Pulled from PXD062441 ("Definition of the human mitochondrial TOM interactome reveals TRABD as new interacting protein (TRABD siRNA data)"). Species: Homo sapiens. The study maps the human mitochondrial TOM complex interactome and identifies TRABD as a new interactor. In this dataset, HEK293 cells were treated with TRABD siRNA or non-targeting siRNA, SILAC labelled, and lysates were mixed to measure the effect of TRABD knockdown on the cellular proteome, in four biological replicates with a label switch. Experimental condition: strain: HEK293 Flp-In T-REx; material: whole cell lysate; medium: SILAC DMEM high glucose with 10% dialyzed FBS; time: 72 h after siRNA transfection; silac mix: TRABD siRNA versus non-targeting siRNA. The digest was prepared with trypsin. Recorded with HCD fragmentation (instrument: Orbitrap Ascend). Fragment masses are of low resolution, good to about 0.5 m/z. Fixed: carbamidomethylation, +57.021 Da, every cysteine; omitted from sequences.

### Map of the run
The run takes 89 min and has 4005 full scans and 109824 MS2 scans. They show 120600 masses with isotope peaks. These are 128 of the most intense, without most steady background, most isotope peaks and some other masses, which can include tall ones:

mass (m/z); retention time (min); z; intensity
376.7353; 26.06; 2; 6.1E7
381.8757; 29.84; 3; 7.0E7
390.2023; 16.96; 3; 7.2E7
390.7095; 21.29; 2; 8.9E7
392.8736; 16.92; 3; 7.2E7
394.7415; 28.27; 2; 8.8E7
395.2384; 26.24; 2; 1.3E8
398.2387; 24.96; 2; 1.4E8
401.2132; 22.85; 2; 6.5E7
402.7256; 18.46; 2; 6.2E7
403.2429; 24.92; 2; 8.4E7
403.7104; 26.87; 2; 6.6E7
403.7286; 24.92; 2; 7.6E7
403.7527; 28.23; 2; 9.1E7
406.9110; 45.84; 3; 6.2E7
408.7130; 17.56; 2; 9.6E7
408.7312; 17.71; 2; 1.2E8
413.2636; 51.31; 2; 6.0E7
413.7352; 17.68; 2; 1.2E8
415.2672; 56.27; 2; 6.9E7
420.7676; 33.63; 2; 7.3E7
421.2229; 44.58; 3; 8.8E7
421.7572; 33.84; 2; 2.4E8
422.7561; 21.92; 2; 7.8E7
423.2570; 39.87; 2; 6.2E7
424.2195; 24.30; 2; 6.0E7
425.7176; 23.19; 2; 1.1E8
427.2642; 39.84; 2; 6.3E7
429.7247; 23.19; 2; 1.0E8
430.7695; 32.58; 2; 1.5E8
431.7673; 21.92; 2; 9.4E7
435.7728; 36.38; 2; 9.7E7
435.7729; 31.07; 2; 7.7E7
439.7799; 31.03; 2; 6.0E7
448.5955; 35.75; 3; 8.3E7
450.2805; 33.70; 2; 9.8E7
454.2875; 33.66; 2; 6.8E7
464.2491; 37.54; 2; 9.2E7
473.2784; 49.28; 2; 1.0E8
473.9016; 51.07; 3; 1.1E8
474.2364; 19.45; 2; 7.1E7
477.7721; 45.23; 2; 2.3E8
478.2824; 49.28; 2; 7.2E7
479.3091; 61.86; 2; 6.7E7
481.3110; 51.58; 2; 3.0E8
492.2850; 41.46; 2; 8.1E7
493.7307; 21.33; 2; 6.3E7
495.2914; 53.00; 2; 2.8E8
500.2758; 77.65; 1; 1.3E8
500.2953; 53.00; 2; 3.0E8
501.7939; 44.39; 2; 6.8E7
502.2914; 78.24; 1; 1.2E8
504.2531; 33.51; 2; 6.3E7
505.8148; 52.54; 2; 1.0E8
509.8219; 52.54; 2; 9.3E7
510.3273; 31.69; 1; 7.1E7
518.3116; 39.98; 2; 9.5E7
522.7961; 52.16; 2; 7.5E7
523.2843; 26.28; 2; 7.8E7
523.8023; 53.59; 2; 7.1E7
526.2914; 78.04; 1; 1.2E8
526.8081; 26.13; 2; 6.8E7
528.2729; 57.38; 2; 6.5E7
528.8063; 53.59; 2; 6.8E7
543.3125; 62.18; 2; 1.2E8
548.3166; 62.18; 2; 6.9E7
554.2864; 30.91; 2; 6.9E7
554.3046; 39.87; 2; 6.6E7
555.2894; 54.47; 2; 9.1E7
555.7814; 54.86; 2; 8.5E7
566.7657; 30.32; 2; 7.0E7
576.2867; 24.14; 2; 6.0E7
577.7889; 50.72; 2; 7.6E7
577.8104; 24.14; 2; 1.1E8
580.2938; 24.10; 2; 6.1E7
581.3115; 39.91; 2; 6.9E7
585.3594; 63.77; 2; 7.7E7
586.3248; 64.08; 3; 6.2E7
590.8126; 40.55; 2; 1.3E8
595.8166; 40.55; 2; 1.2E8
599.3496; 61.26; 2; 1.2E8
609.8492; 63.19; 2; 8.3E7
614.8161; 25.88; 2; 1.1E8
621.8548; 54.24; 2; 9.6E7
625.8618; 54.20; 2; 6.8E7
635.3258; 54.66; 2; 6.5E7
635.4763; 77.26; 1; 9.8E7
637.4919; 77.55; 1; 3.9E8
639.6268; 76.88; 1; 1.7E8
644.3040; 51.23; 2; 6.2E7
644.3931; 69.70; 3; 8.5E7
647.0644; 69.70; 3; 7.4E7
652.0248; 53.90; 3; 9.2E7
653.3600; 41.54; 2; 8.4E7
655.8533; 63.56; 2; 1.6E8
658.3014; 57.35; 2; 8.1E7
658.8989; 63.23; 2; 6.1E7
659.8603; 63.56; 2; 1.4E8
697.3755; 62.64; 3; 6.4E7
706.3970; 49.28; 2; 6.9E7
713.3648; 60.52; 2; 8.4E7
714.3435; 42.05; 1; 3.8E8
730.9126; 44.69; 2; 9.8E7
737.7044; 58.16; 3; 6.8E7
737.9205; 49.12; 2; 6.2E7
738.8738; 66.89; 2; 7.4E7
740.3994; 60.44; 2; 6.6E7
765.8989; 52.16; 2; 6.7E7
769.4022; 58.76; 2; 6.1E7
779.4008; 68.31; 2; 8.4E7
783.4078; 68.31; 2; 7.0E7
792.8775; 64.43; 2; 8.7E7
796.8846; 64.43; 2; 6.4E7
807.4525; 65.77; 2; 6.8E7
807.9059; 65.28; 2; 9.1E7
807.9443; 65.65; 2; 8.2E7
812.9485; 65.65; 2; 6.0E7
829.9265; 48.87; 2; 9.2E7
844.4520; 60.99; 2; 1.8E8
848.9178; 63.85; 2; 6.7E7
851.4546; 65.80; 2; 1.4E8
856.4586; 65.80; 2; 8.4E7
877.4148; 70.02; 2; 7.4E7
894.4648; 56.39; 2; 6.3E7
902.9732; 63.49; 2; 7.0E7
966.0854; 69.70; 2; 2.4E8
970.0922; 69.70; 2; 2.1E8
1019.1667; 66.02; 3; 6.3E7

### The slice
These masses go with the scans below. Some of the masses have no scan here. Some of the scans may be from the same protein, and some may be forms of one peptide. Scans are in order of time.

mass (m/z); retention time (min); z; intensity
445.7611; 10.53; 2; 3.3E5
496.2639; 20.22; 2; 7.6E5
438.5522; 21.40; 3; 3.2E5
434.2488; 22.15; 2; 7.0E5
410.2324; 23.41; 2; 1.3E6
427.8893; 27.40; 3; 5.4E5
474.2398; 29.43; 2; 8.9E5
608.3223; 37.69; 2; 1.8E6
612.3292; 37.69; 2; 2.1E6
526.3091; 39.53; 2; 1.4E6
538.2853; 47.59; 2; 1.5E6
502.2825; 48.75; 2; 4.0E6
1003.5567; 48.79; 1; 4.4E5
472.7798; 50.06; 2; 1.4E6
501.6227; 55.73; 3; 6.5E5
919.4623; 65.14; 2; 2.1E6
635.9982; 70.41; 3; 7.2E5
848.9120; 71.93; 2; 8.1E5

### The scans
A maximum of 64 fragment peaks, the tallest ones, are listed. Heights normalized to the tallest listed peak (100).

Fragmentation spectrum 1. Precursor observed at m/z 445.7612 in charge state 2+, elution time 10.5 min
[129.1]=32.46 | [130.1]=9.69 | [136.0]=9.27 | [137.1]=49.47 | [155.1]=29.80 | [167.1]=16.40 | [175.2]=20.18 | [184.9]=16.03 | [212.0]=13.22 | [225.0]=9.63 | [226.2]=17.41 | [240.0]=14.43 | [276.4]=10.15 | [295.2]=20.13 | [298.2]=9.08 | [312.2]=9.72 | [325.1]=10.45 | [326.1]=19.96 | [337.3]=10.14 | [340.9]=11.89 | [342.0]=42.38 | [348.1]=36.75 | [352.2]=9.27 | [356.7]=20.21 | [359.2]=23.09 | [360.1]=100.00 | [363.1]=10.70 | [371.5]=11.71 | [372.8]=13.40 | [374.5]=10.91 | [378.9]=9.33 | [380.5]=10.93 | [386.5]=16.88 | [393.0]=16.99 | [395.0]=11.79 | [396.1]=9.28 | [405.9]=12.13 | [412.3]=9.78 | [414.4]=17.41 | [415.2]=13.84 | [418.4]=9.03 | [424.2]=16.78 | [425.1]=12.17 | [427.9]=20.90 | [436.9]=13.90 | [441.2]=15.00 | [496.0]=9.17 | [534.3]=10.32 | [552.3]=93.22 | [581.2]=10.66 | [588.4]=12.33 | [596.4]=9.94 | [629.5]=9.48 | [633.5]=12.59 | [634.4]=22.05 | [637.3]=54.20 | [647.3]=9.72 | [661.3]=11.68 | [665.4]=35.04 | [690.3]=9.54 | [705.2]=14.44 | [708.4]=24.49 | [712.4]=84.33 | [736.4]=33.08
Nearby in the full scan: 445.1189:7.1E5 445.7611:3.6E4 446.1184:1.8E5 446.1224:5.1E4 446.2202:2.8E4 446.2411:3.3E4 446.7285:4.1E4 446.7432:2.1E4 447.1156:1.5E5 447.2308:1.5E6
Assignments: 155.1 (y1) | 226.2 (y2) | 596.4 (y5) | 295.2 (b2) | 424.2 (b3) | 552.3 (b4) | 665.4 (b5) | 736.4 (b6) | 137.1 (y1-18) | 534.3 (b4-18) | 647.3 (b5-18) | 436.9 (precursor-18^2)
Putative peptide: R[+10.0083]QEQIAK[+8.0142] (firm, 99%)

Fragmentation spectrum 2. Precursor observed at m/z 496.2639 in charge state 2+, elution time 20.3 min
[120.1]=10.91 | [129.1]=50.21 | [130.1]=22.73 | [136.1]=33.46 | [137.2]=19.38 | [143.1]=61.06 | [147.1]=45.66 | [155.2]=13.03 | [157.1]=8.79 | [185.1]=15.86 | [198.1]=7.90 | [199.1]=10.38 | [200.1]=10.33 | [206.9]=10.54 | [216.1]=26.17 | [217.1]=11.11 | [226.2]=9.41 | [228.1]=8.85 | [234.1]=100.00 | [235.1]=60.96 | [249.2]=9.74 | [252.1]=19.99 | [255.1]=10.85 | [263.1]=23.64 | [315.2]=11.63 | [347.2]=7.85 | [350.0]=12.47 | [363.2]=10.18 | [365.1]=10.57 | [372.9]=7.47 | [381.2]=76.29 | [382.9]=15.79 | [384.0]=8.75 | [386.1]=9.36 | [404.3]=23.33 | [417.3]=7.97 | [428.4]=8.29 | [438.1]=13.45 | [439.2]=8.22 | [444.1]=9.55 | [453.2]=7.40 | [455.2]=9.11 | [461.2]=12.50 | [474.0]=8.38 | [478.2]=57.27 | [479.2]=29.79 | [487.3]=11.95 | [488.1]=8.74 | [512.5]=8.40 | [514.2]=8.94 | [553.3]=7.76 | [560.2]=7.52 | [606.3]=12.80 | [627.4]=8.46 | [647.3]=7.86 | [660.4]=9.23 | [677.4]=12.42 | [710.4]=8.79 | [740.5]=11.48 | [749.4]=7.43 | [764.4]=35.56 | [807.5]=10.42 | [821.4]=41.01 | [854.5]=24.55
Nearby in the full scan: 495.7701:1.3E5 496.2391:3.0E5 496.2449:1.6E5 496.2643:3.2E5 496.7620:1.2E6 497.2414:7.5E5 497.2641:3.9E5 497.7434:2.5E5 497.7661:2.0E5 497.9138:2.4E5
Assignments: 155.2 (y1) | 315.2 (y2) | 386.1 (y3) | 514.2 (y4) | 627.4 (y5) | 740.5 (y6) | 854.5 (y7) | 252.1 (b2) | 365.1 (b3) | 478.2 (b4) | 606.3 (b5) | 677.4 (b6) | 234.1 (b2-18) | 347.2 (b3-18) | 660.4 (b6-17) | 487.3 (precursor-18^2)
Putative peptide: HNLLQACK[+8.0142] (firm, 99%)

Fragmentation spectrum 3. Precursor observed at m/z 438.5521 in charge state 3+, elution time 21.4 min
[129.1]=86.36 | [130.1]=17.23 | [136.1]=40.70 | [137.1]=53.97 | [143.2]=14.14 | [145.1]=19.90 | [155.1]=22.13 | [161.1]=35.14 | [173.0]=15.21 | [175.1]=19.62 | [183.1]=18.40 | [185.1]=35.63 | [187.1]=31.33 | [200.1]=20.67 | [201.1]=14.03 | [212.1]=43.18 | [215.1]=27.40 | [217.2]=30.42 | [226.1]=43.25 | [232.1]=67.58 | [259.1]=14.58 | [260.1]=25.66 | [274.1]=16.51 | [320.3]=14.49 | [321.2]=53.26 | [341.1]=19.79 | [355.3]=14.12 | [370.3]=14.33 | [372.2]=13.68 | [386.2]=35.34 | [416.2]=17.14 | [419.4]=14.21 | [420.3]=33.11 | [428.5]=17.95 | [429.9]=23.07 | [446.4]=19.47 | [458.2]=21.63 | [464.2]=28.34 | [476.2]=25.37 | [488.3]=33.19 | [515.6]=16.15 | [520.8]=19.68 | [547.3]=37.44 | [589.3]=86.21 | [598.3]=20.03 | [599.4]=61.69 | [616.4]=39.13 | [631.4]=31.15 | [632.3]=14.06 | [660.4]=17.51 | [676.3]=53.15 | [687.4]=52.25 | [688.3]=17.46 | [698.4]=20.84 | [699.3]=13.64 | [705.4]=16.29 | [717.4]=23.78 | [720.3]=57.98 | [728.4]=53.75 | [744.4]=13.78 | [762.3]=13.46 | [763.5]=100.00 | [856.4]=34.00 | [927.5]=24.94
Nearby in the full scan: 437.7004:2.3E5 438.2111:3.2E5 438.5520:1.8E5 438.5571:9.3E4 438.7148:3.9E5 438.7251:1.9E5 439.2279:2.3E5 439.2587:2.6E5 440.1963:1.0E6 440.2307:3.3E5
Assignments: 185.1 (y1) | 321.2 (y2) | 599.4 (y4) | 728.4 (y5) | 856.4 (y6) | 927.5 (y7) | 464.2 (y7^2) | 520.8 (y8^2) | 145.1 (b2) | 274.1 (b3) | 458.2 (b5) | 488.3 (b9-18^2) | 136.1 (Imm-Y)
Putative peptide: SGELAQEYDK[+8.0142]R[+10.0083] (firm, 99%)

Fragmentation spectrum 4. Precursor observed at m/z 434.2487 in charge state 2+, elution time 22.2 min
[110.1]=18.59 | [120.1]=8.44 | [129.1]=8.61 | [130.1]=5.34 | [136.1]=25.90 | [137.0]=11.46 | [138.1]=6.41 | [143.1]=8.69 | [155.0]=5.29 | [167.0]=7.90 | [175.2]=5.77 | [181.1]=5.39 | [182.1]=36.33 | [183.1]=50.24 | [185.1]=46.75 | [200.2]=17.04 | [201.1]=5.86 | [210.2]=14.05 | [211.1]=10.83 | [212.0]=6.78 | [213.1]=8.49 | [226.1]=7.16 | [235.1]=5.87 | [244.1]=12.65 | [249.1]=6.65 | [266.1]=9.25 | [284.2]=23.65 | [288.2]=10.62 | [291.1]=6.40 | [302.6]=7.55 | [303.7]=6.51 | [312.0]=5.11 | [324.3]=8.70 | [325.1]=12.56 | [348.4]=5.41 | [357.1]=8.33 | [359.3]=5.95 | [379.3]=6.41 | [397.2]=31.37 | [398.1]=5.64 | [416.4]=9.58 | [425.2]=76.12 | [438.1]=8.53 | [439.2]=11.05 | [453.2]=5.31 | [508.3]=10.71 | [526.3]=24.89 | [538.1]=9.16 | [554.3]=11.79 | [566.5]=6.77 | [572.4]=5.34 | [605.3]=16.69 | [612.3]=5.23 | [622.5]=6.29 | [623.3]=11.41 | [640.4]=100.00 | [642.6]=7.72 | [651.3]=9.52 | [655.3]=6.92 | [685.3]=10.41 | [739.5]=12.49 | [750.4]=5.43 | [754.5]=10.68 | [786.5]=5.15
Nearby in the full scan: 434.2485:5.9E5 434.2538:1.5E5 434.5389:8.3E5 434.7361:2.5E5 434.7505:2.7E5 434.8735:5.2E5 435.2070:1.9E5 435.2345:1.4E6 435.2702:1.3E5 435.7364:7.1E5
Assignments: 185.1 (y1) | 284.2 (y2) | 397.2 (y3) | 526.3 (y4) | 640.4 (y5) | 739.5 (y6) | 167.0 (y1-18) | 266.1 (y2-18) | 379.3 (y3-18) | 508.3 (y4-18) | 623.3 (y5-17) | 210.2 (b2-18) | 325.1 (b3-17) | 453.2 (b4-18) | 200.2 (a2) | 425.2 (precursor-18^2) | 398.1 (y3 13C)
Putative peptide: QVNELVR[+10.0083] (firm, 99%)

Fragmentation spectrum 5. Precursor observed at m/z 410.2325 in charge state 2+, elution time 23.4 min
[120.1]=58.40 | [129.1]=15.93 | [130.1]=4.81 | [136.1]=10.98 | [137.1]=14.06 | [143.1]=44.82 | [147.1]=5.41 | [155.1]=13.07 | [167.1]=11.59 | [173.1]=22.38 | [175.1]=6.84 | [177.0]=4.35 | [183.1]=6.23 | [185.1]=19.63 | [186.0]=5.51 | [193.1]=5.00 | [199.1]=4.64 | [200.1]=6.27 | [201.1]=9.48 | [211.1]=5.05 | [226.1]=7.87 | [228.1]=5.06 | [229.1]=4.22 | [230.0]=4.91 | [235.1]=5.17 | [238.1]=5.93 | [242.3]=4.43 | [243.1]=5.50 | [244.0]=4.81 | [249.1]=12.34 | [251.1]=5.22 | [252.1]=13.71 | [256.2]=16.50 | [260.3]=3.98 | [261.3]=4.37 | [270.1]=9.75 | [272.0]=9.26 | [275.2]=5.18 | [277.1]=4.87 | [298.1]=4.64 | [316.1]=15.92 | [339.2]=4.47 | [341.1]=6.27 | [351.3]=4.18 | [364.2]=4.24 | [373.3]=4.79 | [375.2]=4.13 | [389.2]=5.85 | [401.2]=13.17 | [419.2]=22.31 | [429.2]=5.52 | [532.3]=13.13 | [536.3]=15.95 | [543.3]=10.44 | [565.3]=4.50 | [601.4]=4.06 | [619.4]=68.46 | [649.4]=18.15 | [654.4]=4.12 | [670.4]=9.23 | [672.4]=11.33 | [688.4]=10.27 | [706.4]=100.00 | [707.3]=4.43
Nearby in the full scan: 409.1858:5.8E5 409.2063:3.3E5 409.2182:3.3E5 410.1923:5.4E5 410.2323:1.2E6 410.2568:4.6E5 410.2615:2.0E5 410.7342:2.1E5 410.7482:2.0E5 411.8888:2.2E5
Assignments: 185.1 (y1) | 256.2 (y2) | 419.2 (y3) | 532.3 (y4) | 619.4 (y5) | 706.4 (y6) | 201.1 (b2) | 167.1 (y1-18) | 238.1 (y2-18) | 601.4 (y5-18) | 688.4 (y6-18) | 183.1 (b2-18) | 270.1 (b3-18) | 173.1 (a2) | 536.3 (a5) | 136.1 (Imm-Y) | 707.3 (y6 13C)
Putative peptide: ISSIYAR[+10.0083] (firm, 99%)

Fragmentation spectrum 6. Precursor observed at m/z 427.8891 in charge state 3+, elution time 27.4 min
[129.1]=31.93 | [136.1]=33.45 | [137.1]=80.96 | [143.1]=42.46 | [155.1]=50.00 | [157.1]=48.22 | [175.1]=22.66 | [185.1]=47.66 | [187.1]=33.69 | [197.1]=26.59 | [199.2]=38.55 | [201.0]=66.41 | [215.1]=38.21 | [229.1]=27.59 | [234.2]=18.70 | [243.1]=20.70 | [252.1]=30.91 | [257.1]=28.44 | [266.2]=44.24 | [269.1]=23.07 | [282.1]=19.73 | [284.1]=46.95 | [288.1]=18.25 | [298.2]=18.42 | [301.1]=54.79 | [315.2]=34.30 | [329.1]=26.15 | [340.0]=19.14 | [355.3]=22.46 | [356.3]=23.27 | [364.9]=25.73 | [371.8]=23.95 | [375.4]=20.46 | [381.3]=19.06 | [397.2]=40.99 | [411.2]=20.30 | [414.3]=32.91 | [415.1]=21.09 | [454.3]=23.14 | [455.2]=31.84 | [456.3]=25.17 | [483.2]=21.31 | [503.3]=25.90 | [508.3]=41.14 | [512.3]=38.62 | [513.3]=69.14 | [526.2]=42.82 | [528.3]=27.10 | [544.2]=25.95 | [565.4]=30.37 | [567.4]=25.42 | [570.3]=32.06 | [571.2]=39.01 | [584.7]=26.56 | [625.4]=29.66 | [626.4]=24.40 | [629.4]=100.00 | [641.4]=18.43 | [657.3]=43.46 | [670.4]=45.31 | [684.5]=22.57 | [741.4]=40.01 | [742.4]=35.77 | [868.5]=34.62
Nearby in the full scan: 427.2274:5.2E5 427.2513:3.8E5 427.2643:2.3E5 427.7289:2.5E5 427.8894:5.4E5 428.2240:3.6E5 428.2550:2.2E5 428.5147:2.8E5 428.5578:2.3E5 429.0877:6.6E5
Assignments: 155.1 (y1) | 284.1 (y2) | 397.2 (y3) | 526.2 (y4) | 625.4 (y5) | 868.5 (y7) | 503.3 (y8^2) | 584.7 (y9^2) | 414.3 (b3) | 528.3 (b4) | 657.3 (b5) | 329.1 (b5^2) | 137.1 (y1-18) | 136.1 (Imm-Y)
Putative peptide: LYHNEVEIEK[+8.0142] (firm, 99%)

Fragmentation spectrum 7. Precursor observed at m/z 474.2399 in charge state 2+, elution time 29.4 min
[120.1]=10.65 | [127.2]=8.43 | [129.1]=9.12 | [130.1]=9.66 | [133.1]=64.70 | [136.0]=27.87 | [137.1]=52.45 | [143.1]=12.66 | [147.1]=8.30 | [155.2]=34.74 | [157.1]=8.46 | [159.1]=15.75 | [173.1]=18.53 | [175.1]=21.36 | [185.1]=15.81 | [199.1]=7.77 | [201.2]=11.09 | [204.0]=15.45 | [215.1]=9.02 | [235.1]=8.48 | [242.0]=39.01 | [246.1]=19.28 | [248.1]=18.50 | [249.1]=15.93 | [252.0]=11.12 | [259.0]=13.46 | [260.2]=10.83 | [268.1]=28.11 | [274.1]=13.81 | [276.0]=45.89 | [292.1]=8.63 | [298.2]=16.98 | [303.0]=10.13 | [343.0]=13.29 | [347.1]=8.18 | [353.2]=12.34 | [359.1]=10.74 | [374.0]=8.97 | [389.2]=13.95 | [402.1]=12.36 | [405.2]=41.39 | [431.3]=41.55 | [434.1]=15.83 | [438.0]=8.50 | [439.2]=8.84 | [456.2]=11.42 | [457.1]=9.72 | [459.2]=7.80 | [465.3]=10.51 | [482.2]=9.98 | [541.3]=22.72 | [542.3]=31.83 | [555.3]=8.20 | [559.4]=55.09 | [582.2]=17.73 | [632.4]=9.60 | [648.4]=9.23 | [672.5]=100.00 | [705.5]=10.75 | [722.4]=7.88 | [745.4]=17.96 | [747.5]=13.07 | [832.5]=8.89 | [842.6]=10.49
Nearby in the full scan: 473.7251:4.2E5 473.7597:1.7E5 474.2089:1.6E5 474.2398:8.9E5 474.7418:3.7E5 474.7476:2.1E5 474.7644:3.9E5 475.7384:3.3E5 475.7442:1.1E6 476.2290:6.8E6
Assignments: 155.2 (y1) | 268.1 (y2) | 431.3 (y3) | 559.4 (y4) | 672.5 (y5) | 832.5 (y6) | 276.0 (b2) | 389.2 (b3) | 137.1 (y1-18) | 542.3 (y4-17) | 248.1 (a2) | 465.3 (precursor-18^2) | 136.0 (Imm-Y)
Putative peptide: DCIQYIK[+8.0142] (firm, 99%)

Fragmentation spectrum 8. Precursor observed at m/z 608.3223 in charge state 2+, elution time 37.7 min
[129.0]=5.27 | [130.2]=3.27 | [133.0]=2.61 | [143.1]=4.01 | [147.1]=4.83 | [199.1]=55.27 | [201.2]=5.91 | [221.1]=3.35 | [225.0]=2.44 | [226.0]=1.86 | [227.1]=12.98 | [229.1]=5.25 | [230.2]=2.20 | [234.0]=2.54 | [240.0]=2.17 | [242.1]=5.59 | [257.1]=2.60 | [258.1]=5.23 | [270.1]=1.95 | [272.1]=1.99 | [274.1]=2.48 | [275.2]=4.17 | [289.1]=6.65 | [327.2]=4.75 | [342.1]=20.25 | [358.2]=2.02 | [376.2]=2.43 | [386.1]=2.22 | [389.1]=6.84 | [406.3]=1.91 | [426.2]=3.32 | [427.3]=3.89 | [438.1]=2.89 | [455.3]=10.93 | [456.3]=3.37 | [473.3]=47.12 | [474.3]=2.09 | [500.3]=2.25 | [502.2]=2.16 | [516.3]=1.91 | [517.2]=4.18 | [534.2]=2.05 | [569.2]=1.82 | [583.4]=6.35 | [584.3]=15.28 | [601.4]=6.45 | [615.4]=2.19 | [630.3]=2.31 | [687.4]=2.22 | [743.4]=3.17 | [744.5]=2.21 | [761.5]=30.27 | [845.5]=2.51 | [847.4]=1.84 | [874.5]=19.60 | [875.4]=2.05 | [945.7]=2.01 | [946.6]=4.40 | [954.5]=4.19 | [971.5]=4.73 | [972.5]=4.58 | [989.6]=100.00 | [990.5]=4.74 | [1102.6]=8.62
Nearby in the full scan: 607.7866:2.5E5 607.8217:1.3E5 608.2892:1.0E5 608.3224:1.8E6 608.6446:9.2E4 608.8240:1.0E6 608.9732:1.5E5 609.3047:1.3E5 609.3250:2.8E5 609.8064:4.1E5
Assignments: 147.1 (y1) | 275.2 (y2) | 376.2 (y3) | 473.3 (y4) | 601.4 (y5) | 761.5 (y6) | 874.5 (y7) | 989.6 (y8) | 1102.6 (y9) | 227.1 (b2) | 342.1 (b3) | 455.3 (b4) | 615.4 (b5) | 258.1 (y2-17) | 358.2 (y3-18) | 583.4 (y5-18) | 584.3 (y5-17) | 971.5 (y8-18) | 199.1 (a2) | 427.3 (a4) | 474.3 (y4 13C) | 875.4 (y7 13C) | 990.5 (y8 13C)
Putative peptide: LIDLCQPTQK (firm, 99%)

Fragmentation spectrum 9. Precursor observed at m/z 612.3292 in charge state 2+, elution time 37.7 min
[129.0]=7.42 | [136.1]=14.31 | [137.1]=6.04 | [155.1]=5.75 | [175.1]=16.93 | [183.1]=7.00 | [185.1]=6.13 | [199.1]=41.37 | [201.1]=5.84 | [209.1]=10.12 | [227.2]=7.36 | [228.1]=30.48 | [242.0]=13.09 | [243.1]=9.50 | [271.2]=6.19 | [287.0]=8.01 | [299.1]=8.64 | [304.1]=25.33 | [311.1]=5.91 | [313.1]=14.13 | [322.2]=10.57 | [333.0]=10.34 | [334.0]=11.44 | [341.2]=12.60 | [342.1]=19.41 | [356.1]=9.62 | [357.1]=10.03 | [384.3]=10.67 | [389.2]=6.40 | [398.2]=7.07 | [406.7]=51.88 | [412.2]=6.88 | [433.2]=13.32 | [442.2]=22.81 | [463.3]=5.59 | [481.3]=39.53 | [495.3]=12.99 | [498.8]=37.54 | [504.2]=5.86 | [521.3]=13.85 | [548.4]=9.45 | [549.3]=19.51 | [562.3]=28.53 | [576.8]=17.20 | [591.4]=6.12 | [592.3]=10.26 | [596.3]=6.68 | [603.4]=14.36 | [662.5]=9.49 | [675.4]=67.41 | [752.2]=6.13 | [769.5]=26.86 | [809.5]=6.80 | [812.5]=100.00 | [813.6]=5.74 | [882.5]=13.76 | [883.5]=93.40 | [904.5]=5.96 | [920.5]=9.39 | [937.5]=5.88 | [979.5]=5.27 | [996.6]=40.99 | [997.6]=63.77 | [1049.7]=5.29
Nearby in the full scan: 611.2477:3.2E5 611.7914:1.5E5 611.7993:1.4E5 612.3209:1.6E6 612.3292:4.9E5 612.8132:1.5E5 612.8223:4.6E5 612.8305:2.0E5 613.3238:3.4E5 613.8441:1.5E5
Compared with scan 8, the neutral mass is about 8.01 Da heavier. The peaks in common include scan 8's b2 and b3. Moved by the same mass: that scan's y1 to 155.1, y3 to 384.3, y4 to 481.3, y6 to 769.5, y7 to 882.5.
Assignments: 155.1 (y1) | 384.3 (y3) | 481.3 (y4) | 769.5 (y6) | 882.5 (y7) | 997.6 (y8) | 227.2 (b2) | 342.1 (b3) | 463.3 (y4-18) | 591.4 (y5-18) | 592.3 (y5-17) | 979.5 (y8-18) | 209.1 (b2-18) | 199.1 (a2) | 603.4 (precursor-18^2)
Putative peptide: LIDLCQPTQK[+8.0142] (firm, 99%)

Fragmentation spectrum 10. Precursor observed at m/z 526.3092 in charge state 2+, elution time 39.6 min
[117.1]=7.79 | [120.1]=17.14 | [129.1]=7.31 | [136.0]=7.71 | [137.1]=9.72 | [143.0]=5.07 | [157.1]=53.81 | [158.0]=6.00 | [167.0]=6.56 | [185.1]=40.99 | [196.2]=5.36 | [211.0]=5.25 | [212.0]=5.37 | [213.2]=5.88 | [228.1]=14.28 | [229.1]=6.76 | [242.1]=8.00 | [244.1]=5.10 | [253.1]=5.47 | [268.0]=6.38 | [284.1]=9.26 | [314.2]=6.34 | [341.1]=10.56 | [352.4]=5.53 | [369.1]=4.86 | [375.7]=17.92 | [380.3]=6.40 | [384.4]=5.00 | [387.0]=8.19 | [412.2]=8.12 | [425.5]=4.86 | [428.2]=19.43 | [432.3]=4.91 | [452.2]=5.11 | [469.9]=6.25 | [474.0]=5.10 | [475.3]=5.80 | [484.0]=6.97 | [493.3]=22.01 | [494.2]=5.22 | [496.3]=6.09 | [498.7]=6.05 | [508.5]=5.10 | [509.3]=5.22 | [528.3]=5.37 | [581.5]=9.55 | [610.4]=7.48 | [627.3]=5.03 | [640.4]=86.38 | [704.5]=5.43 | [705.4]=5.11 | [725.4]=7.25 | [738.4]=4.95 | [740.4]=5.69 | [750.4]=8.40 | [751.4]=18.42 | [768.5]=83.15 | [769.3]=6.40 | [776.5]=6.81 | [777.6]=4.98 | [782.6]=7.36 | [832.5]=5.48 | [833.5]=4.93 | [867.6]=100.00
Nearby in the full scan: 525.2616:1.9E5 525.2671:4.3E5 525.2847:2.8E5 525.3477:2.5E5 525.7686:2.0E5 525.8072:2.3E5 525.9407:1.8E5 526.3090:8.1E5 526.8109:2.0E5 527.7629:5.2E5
Assignments: 314.2 (y2) | 428.2 (y3) | 640.4 (y5) | 768.5 (y6) | 867.6 (y7) | 284.1 (b3) | 412.2 (b4) | 738.4 (b7) | 509.3 (y4-18) | 750.4 (y6-18) | 751.4 (y6-17) | 375.7 (y6-18^2) | 157.1 (a2) | 185.1 (y1 or b2)
Putative peptide: AIVQLVNER[+10.0083] (firm, 99%)

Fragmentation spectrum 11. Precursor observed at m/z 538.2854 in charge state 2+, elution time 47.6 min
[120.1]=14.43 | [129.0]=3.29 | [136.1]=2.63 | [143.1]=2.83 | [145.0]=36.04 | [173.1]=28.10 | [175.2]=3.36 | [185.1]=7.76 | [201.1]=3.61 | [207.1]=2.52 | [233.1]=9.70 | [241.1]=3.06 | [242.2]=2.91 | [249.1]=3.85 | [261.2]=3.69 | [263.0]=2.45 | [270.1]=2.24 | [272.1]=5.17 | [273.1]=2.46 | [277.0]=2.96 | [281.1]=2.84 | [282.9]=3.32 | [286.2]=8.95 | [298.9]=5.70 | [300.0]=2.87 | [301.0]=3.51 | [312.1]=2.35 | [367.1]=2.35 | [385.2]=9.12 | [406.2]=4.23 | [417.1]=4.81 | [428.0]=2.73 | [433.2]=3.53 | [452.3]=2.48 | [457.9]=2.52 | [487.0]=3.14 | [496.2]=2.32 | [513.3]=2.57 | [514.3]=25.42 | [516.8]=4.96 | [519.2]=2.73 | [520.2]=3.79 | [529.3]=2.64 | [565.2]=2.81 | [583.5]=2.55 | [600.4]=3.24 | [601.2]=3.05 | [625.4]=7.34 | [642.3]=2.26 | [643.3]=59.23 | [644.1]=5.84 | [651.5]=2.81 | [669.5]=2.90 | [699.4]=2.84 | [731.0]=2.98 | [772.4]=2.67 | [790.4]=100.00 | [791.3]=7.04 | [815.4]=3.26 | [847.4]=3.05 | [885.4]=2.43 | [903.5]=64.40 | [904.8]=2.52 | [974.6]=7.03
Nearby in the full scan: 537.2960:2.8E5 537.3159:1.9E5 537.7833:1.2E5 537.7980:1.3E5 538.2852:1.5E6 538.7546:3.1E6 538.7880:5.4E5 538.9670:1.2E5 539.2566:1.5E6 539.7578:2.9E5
Assignments: 185.1 (y1) | 272.1 (y2) | 385.2 (y3) | 514.3 (y4) | 643.3 (y5) | 790.4 (y6) | 903.5 (y7) | 452.3 (y7^2) | 173.1 (b2) | 286.2 (b3) | 433.2 (b4) | 496.2 (y4-18) | 772.4 (y6-18) | 885.4 (y7-18) | 145.0 (a2) | 120.1 (Imm-F) | 644.1 (y5 13C) | 791.3 (y6 13C)
Putative peptide: TALFEEISR[+10.0083] (firm, 99%)

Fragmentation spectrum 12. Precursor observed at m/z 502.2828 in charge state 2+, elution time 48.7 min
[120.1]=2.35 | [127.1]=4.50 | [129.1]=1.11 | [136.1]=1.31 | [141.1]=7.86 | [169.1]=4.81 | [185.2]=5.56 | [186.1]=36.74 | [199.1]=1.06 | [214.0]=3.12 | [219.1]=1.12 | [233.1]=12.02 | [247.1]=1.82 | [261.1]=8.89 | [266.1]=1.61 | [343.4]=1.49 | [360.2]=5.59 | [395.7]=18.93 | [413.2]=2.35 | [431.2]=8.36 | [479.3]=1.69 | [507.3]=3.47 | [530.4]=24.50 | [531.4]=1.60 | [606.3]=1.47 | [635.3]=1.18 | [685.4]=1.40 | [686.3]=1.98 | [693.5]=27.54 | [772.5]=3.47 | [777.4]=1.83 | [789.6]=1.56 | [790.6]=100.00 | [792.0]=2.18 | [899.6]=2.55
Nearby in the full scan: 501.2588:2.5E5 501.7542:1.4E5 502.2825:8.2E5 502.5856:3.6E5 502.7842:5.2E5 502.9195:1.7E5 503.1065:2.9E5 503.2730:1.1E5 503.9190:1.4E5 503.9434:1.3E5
Assignments: 185.2 (y1) | 431.2 (y3) | 530.4 (y4) | 693.5 (y5) | 790.6 (y6) | 395.7 (y6^2) | 214.0 (b2) | 413.2 (y3-18) | 772.5 (y6-18) | 186.1 (a2) | 120.1 (Imm-F) | 136.1 (Imm-Y) | 531.4 (y4 13C)
Putative peptide: NVPYVFVR[+10.0083] (firm, 99%)

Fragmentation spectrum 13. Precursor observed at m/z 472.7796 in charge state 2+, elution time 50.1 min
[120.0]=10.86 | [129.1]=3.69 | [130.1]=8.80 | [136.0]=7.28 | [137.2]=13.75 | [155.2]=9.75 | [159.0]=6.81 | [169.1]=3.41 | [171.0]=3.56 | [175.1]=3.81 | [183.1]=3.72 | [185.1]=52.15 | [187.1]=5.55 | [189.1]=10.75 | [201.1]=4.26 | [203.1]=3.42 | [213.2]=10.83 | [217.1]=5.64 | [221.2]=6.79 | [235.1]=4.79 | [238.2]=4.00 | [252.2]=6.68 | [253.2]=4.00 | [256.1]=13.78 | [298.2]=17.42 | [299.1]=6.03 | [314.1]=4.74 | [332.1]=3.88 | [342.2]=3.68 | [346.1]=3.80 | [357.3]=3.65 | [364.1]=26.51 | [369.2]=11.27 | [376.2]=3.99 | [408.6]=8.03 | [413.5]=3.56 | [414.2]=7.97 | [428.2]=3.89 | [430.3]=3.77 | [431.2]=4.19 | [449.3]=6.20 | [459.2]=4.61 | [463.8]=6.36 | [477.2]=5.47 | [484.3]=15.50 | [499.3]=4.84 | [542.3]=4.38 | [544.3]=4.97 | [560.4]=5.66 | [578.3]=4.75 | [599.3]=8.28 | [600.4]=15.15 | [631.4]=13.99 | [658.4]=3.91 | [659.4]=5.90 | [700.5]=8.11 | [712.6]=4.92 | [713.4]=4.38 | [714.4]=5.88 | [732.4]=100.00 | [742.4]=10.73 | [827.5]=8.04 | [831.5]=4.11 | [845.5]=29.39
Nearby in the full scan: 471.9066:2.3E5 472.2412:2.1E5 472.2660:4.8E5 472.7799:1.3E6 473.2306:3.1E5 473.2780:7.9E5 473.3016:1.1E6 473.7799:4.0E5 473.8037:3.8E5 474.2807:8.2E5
Assignments: 155.2 (y1) | 256.1 (y2) | 369.2 (y3) | 484.3 (y4) | 631.4 (y5) | 732.4 (y6) | 845.5 (y7) | 213.2 (b2) | 137.2 (y1-18) | 238.2 (y2-18) | 714.4 (y6-18) | 827.5 (y7-18) | 185.1 (a2) | 120.0 (Imm-F)
Putative peptide: VLTFDLTK[+8.0142] (firm, 99%)

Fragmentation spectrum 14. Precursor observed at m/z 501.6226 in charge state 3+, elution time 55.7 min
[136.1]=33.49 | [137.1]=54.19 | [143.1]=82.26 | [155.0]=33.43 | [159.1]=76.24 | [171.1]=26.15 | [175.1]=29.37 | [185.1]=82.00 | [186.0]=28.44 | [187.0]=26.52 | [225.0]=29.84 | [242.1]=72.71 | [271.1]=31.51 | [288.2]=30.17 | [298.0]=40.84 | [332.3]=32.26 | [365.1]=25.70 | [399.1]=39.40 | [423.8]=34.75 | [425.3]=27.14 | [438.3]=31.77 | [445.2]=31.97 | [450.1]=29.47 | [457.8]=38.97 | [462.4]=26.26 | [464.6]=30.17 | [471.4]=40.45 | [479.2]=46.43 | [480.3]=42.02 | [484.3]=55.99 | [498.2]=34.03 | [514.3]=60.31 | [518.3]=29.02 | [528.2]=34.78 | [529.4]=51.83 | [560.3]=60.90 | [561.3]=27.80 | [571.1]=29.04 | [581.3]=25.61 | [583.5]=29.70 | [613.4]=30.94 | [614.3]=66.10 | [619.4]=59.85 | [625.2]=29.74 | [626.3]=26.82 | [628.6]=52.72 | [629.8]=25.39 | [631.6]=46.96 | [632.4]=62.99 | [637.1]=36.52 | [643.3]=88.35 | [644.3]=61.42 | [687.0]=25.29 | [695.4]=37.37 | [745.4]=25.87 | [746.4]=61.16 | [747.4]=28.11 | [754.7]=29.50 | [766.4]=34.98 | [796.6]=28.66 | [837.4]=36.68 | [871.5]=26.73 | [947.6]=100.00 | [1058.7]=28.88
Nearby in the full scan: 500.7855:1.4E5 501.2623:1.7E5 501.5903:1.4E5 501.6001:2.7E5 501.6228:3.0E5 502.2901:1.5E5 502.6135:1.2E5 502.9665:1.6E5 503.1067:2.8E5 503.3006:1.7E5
Assignments: 155.0 (y1) | 438.3 (y4) | 632.4 (y6) | 745.4 (y7) | 423.8 (y8^2) | 947.6 (y9) | 631.6 (y11^2) | 695.4 (y12^2) | 242.1 (b2) | 871.5 (b7) | 137.1 (y1-18) | 1058.7 (y10-17) | 225.0 (b2-17) | 159.1 (Imm-W)
Putative peptide: LQWQTTLGHAVLK[+8.0142] (firm, 99%)

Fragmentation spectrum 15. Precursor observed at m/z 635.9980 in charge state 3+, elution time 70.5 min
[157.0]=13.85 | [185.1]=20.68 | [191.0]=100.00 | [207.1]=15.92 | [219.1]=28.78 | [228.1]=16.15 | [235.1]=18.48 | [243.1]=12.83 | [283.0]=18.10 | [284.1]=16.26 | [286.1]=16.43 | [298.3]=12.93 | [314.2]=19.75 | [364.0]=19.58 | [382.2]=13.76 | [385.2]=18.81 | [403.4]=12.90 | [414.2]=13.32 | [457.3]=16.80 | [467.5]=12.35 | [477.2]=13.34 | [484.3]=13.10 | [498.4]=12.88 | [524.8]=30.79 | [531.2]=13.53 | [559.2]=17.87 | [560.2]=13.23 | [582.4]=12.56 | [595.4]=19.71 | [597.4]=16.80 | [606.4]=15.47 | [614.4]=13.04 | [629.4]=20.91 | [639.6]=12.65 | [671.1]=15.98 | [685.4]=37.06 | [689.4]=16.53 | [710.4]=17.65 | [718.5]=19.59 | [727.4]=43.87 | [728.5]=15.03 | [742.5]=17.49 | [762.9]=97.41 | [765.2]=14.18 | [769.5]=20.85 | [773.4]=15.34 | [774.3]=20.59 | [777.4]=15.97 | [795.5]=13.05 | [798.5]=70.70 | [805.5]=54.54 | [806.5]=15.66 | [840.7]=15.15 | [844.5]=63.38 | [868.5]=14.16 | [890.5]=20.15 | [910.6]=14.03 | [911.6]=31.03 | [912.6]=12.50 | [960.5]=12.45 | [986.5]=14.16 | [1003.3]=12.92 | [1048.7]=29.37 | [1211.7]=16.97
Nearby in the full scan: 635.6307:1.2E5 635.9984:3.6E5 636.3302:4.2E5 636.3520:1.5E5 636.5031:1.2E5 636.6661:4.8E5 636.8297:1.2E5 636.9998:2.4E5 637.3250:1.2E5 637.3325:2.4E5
Assignments: 685.4 (y6) | 798.5 (y7) | 911.6 (y8) | 1048.7 (y9) | 524.8 (y9^2) | 1211.7 (y10) | 606.4 (y10^2) | 727.4 (y12^2) | 762.9 (y13^2) | 844.5 (y14^2) | 219.1 (b2) | 382.2 (b3) | 582.4 (b5) | 498.4 (b8^2) | 689.4 (b12-18^2) | 191.0 (a2) | 912.6 (y8 13C)
Putative peptide: AFYAELYHIISSNLEK[+8.0142] (firm, 99%)

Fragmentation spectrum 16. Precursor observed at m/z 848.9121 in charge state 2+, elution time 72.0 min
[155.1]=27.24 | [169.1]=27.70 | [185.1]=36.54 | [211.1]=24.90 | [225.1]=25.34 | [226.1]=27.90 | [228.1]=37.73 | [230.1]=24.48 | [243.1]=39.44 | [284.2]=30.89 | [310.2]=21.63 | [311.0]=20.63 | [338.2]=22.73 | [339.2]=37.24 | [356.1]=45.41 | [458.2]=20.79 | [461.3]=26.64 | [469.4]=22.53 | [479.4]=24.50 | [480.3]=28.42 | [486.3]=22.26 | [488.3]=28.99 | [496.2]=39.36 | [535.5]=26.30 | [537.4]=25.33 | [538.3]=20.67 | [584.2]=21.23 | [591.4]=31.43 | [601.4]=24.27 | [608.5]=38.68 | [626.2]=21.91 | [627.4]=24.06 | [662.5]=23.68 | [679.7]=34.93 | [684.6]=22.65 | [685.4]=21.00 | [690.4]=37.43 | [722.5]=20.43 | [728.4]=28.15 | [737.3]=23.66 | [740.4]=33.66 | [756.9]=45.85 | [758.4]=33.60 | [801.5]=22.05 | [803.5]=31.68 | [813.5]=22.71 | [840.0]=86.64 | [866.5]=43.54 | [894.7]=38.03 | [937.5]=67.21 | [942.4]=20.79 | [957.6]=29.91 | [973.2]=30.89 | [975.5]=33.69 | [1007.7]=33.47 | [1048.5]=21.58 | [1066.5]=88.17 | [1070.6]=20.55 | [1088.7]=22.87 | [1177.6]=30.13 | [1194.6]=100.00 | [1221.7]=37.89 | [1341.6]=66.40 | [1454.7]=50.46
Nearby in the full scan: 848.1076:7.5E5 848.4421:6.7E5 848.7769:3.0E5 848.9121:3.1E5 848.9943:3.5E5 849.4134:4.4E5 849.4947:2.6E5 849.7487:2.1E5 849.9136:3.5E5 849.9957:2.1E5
Assignments: 185.1 (y1) | 461.3 (y3) | 608.5 (y4) | 737.3 (y5) | 866.5 (y6) | 937.5 (y7) | 469.4 (y7^2) | 1066.5 (y8) | 1194.6 (y9) | 1341.6 (y10) | 1454.7 (y11) | 243.1 (b2) | 356.1 (b3) | 1048.5 (y8-18) | 662.5 (y10-18^2) | 225.1 (b2-18) | 226.1 (b2-17) | 338.2 (b3-18) | 339.2 (b3-17) | 486.3 (b4-17) | 813.5 (b7-18) | 942.4 (b8-18) | 840.0 (precursor-18^2)
Putative peptide: QNLFQEAEEFLYR[+10.0083] (firm, 99%)

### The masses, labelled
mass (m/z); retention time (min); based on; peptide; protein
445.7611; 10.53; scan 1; R[+10.0083]QEQIAK[+8.0142]; RPS6
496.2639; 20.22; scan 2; HNLLQACK[+8.0142]; SMC1A
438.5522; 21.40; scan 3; SGELAQEYDK[+8.0142]R[+10.0083]; SMC1A
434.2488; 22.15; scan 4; QVNELVR[+10.0083]; PAFAH1B3
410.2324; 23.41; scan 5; ISSIYAR[+10.0083]; SMC1A
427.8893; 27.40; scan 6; LYHNEVEIEK[+8.0142]; SMC1A
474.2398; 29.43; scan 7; DCIQYIK[+8.0142]; SMC1A
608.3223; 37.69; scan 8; LIDLCQPTQK; SMC1A
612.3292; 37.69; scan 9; LIDLCQPTQK[+8.0142]; SMC1A
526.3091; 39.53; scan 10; AIVQLVNER[+10.0083]; PAFAH1B3
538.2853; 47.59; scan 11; TALFEEISR[+10.0083]; SMC1A
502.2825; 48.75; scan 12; NVPYVFVR[+10.0083]; SNU13
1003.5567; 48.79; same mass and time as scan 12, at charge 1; NVPYVFVR[+10.0083]; SNU13
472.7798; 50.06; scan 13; VLTFDLTK[+8.0142]; SMC1A
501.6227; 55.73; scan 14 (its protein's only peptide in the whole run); LQWQTTLGHAVLK[+8.0142]; CUL4A (rests on one peptide)
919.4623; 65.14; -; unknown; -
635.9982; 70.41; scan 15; AFYAELYHIISSNLEK[+8.0142]; PSME2
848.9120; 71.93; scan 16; QNLFQEAEEFLYR[+10.0083]; PSME2

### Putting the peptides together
- Scans 2, 3, 5, 6, 7, 8, 9, 11 and 13: 8 peptides of Structural maintenance of chromosomes protein 1A (SMC1A, Q14683). These scans cover residues 152-171, 228-237, 519-528, 555-561, 927-934, 969-975 and 1215-1222 of its 1233 residues.
- Scans 4 and 10: 2 peptides of Platelet-activating factor acetylhydrolase IB subunit alpha1 (PAFAH1B3, Q15102). These scans cover residues 119-127 and 154-160 of its 231 residues.
- Scans 15 and 16: 2 peptides of Proteasome activator complex subunit 2 (PSME2, Q9UL46). These scans cover residues 22-34 and 211-226 of its 239 residues.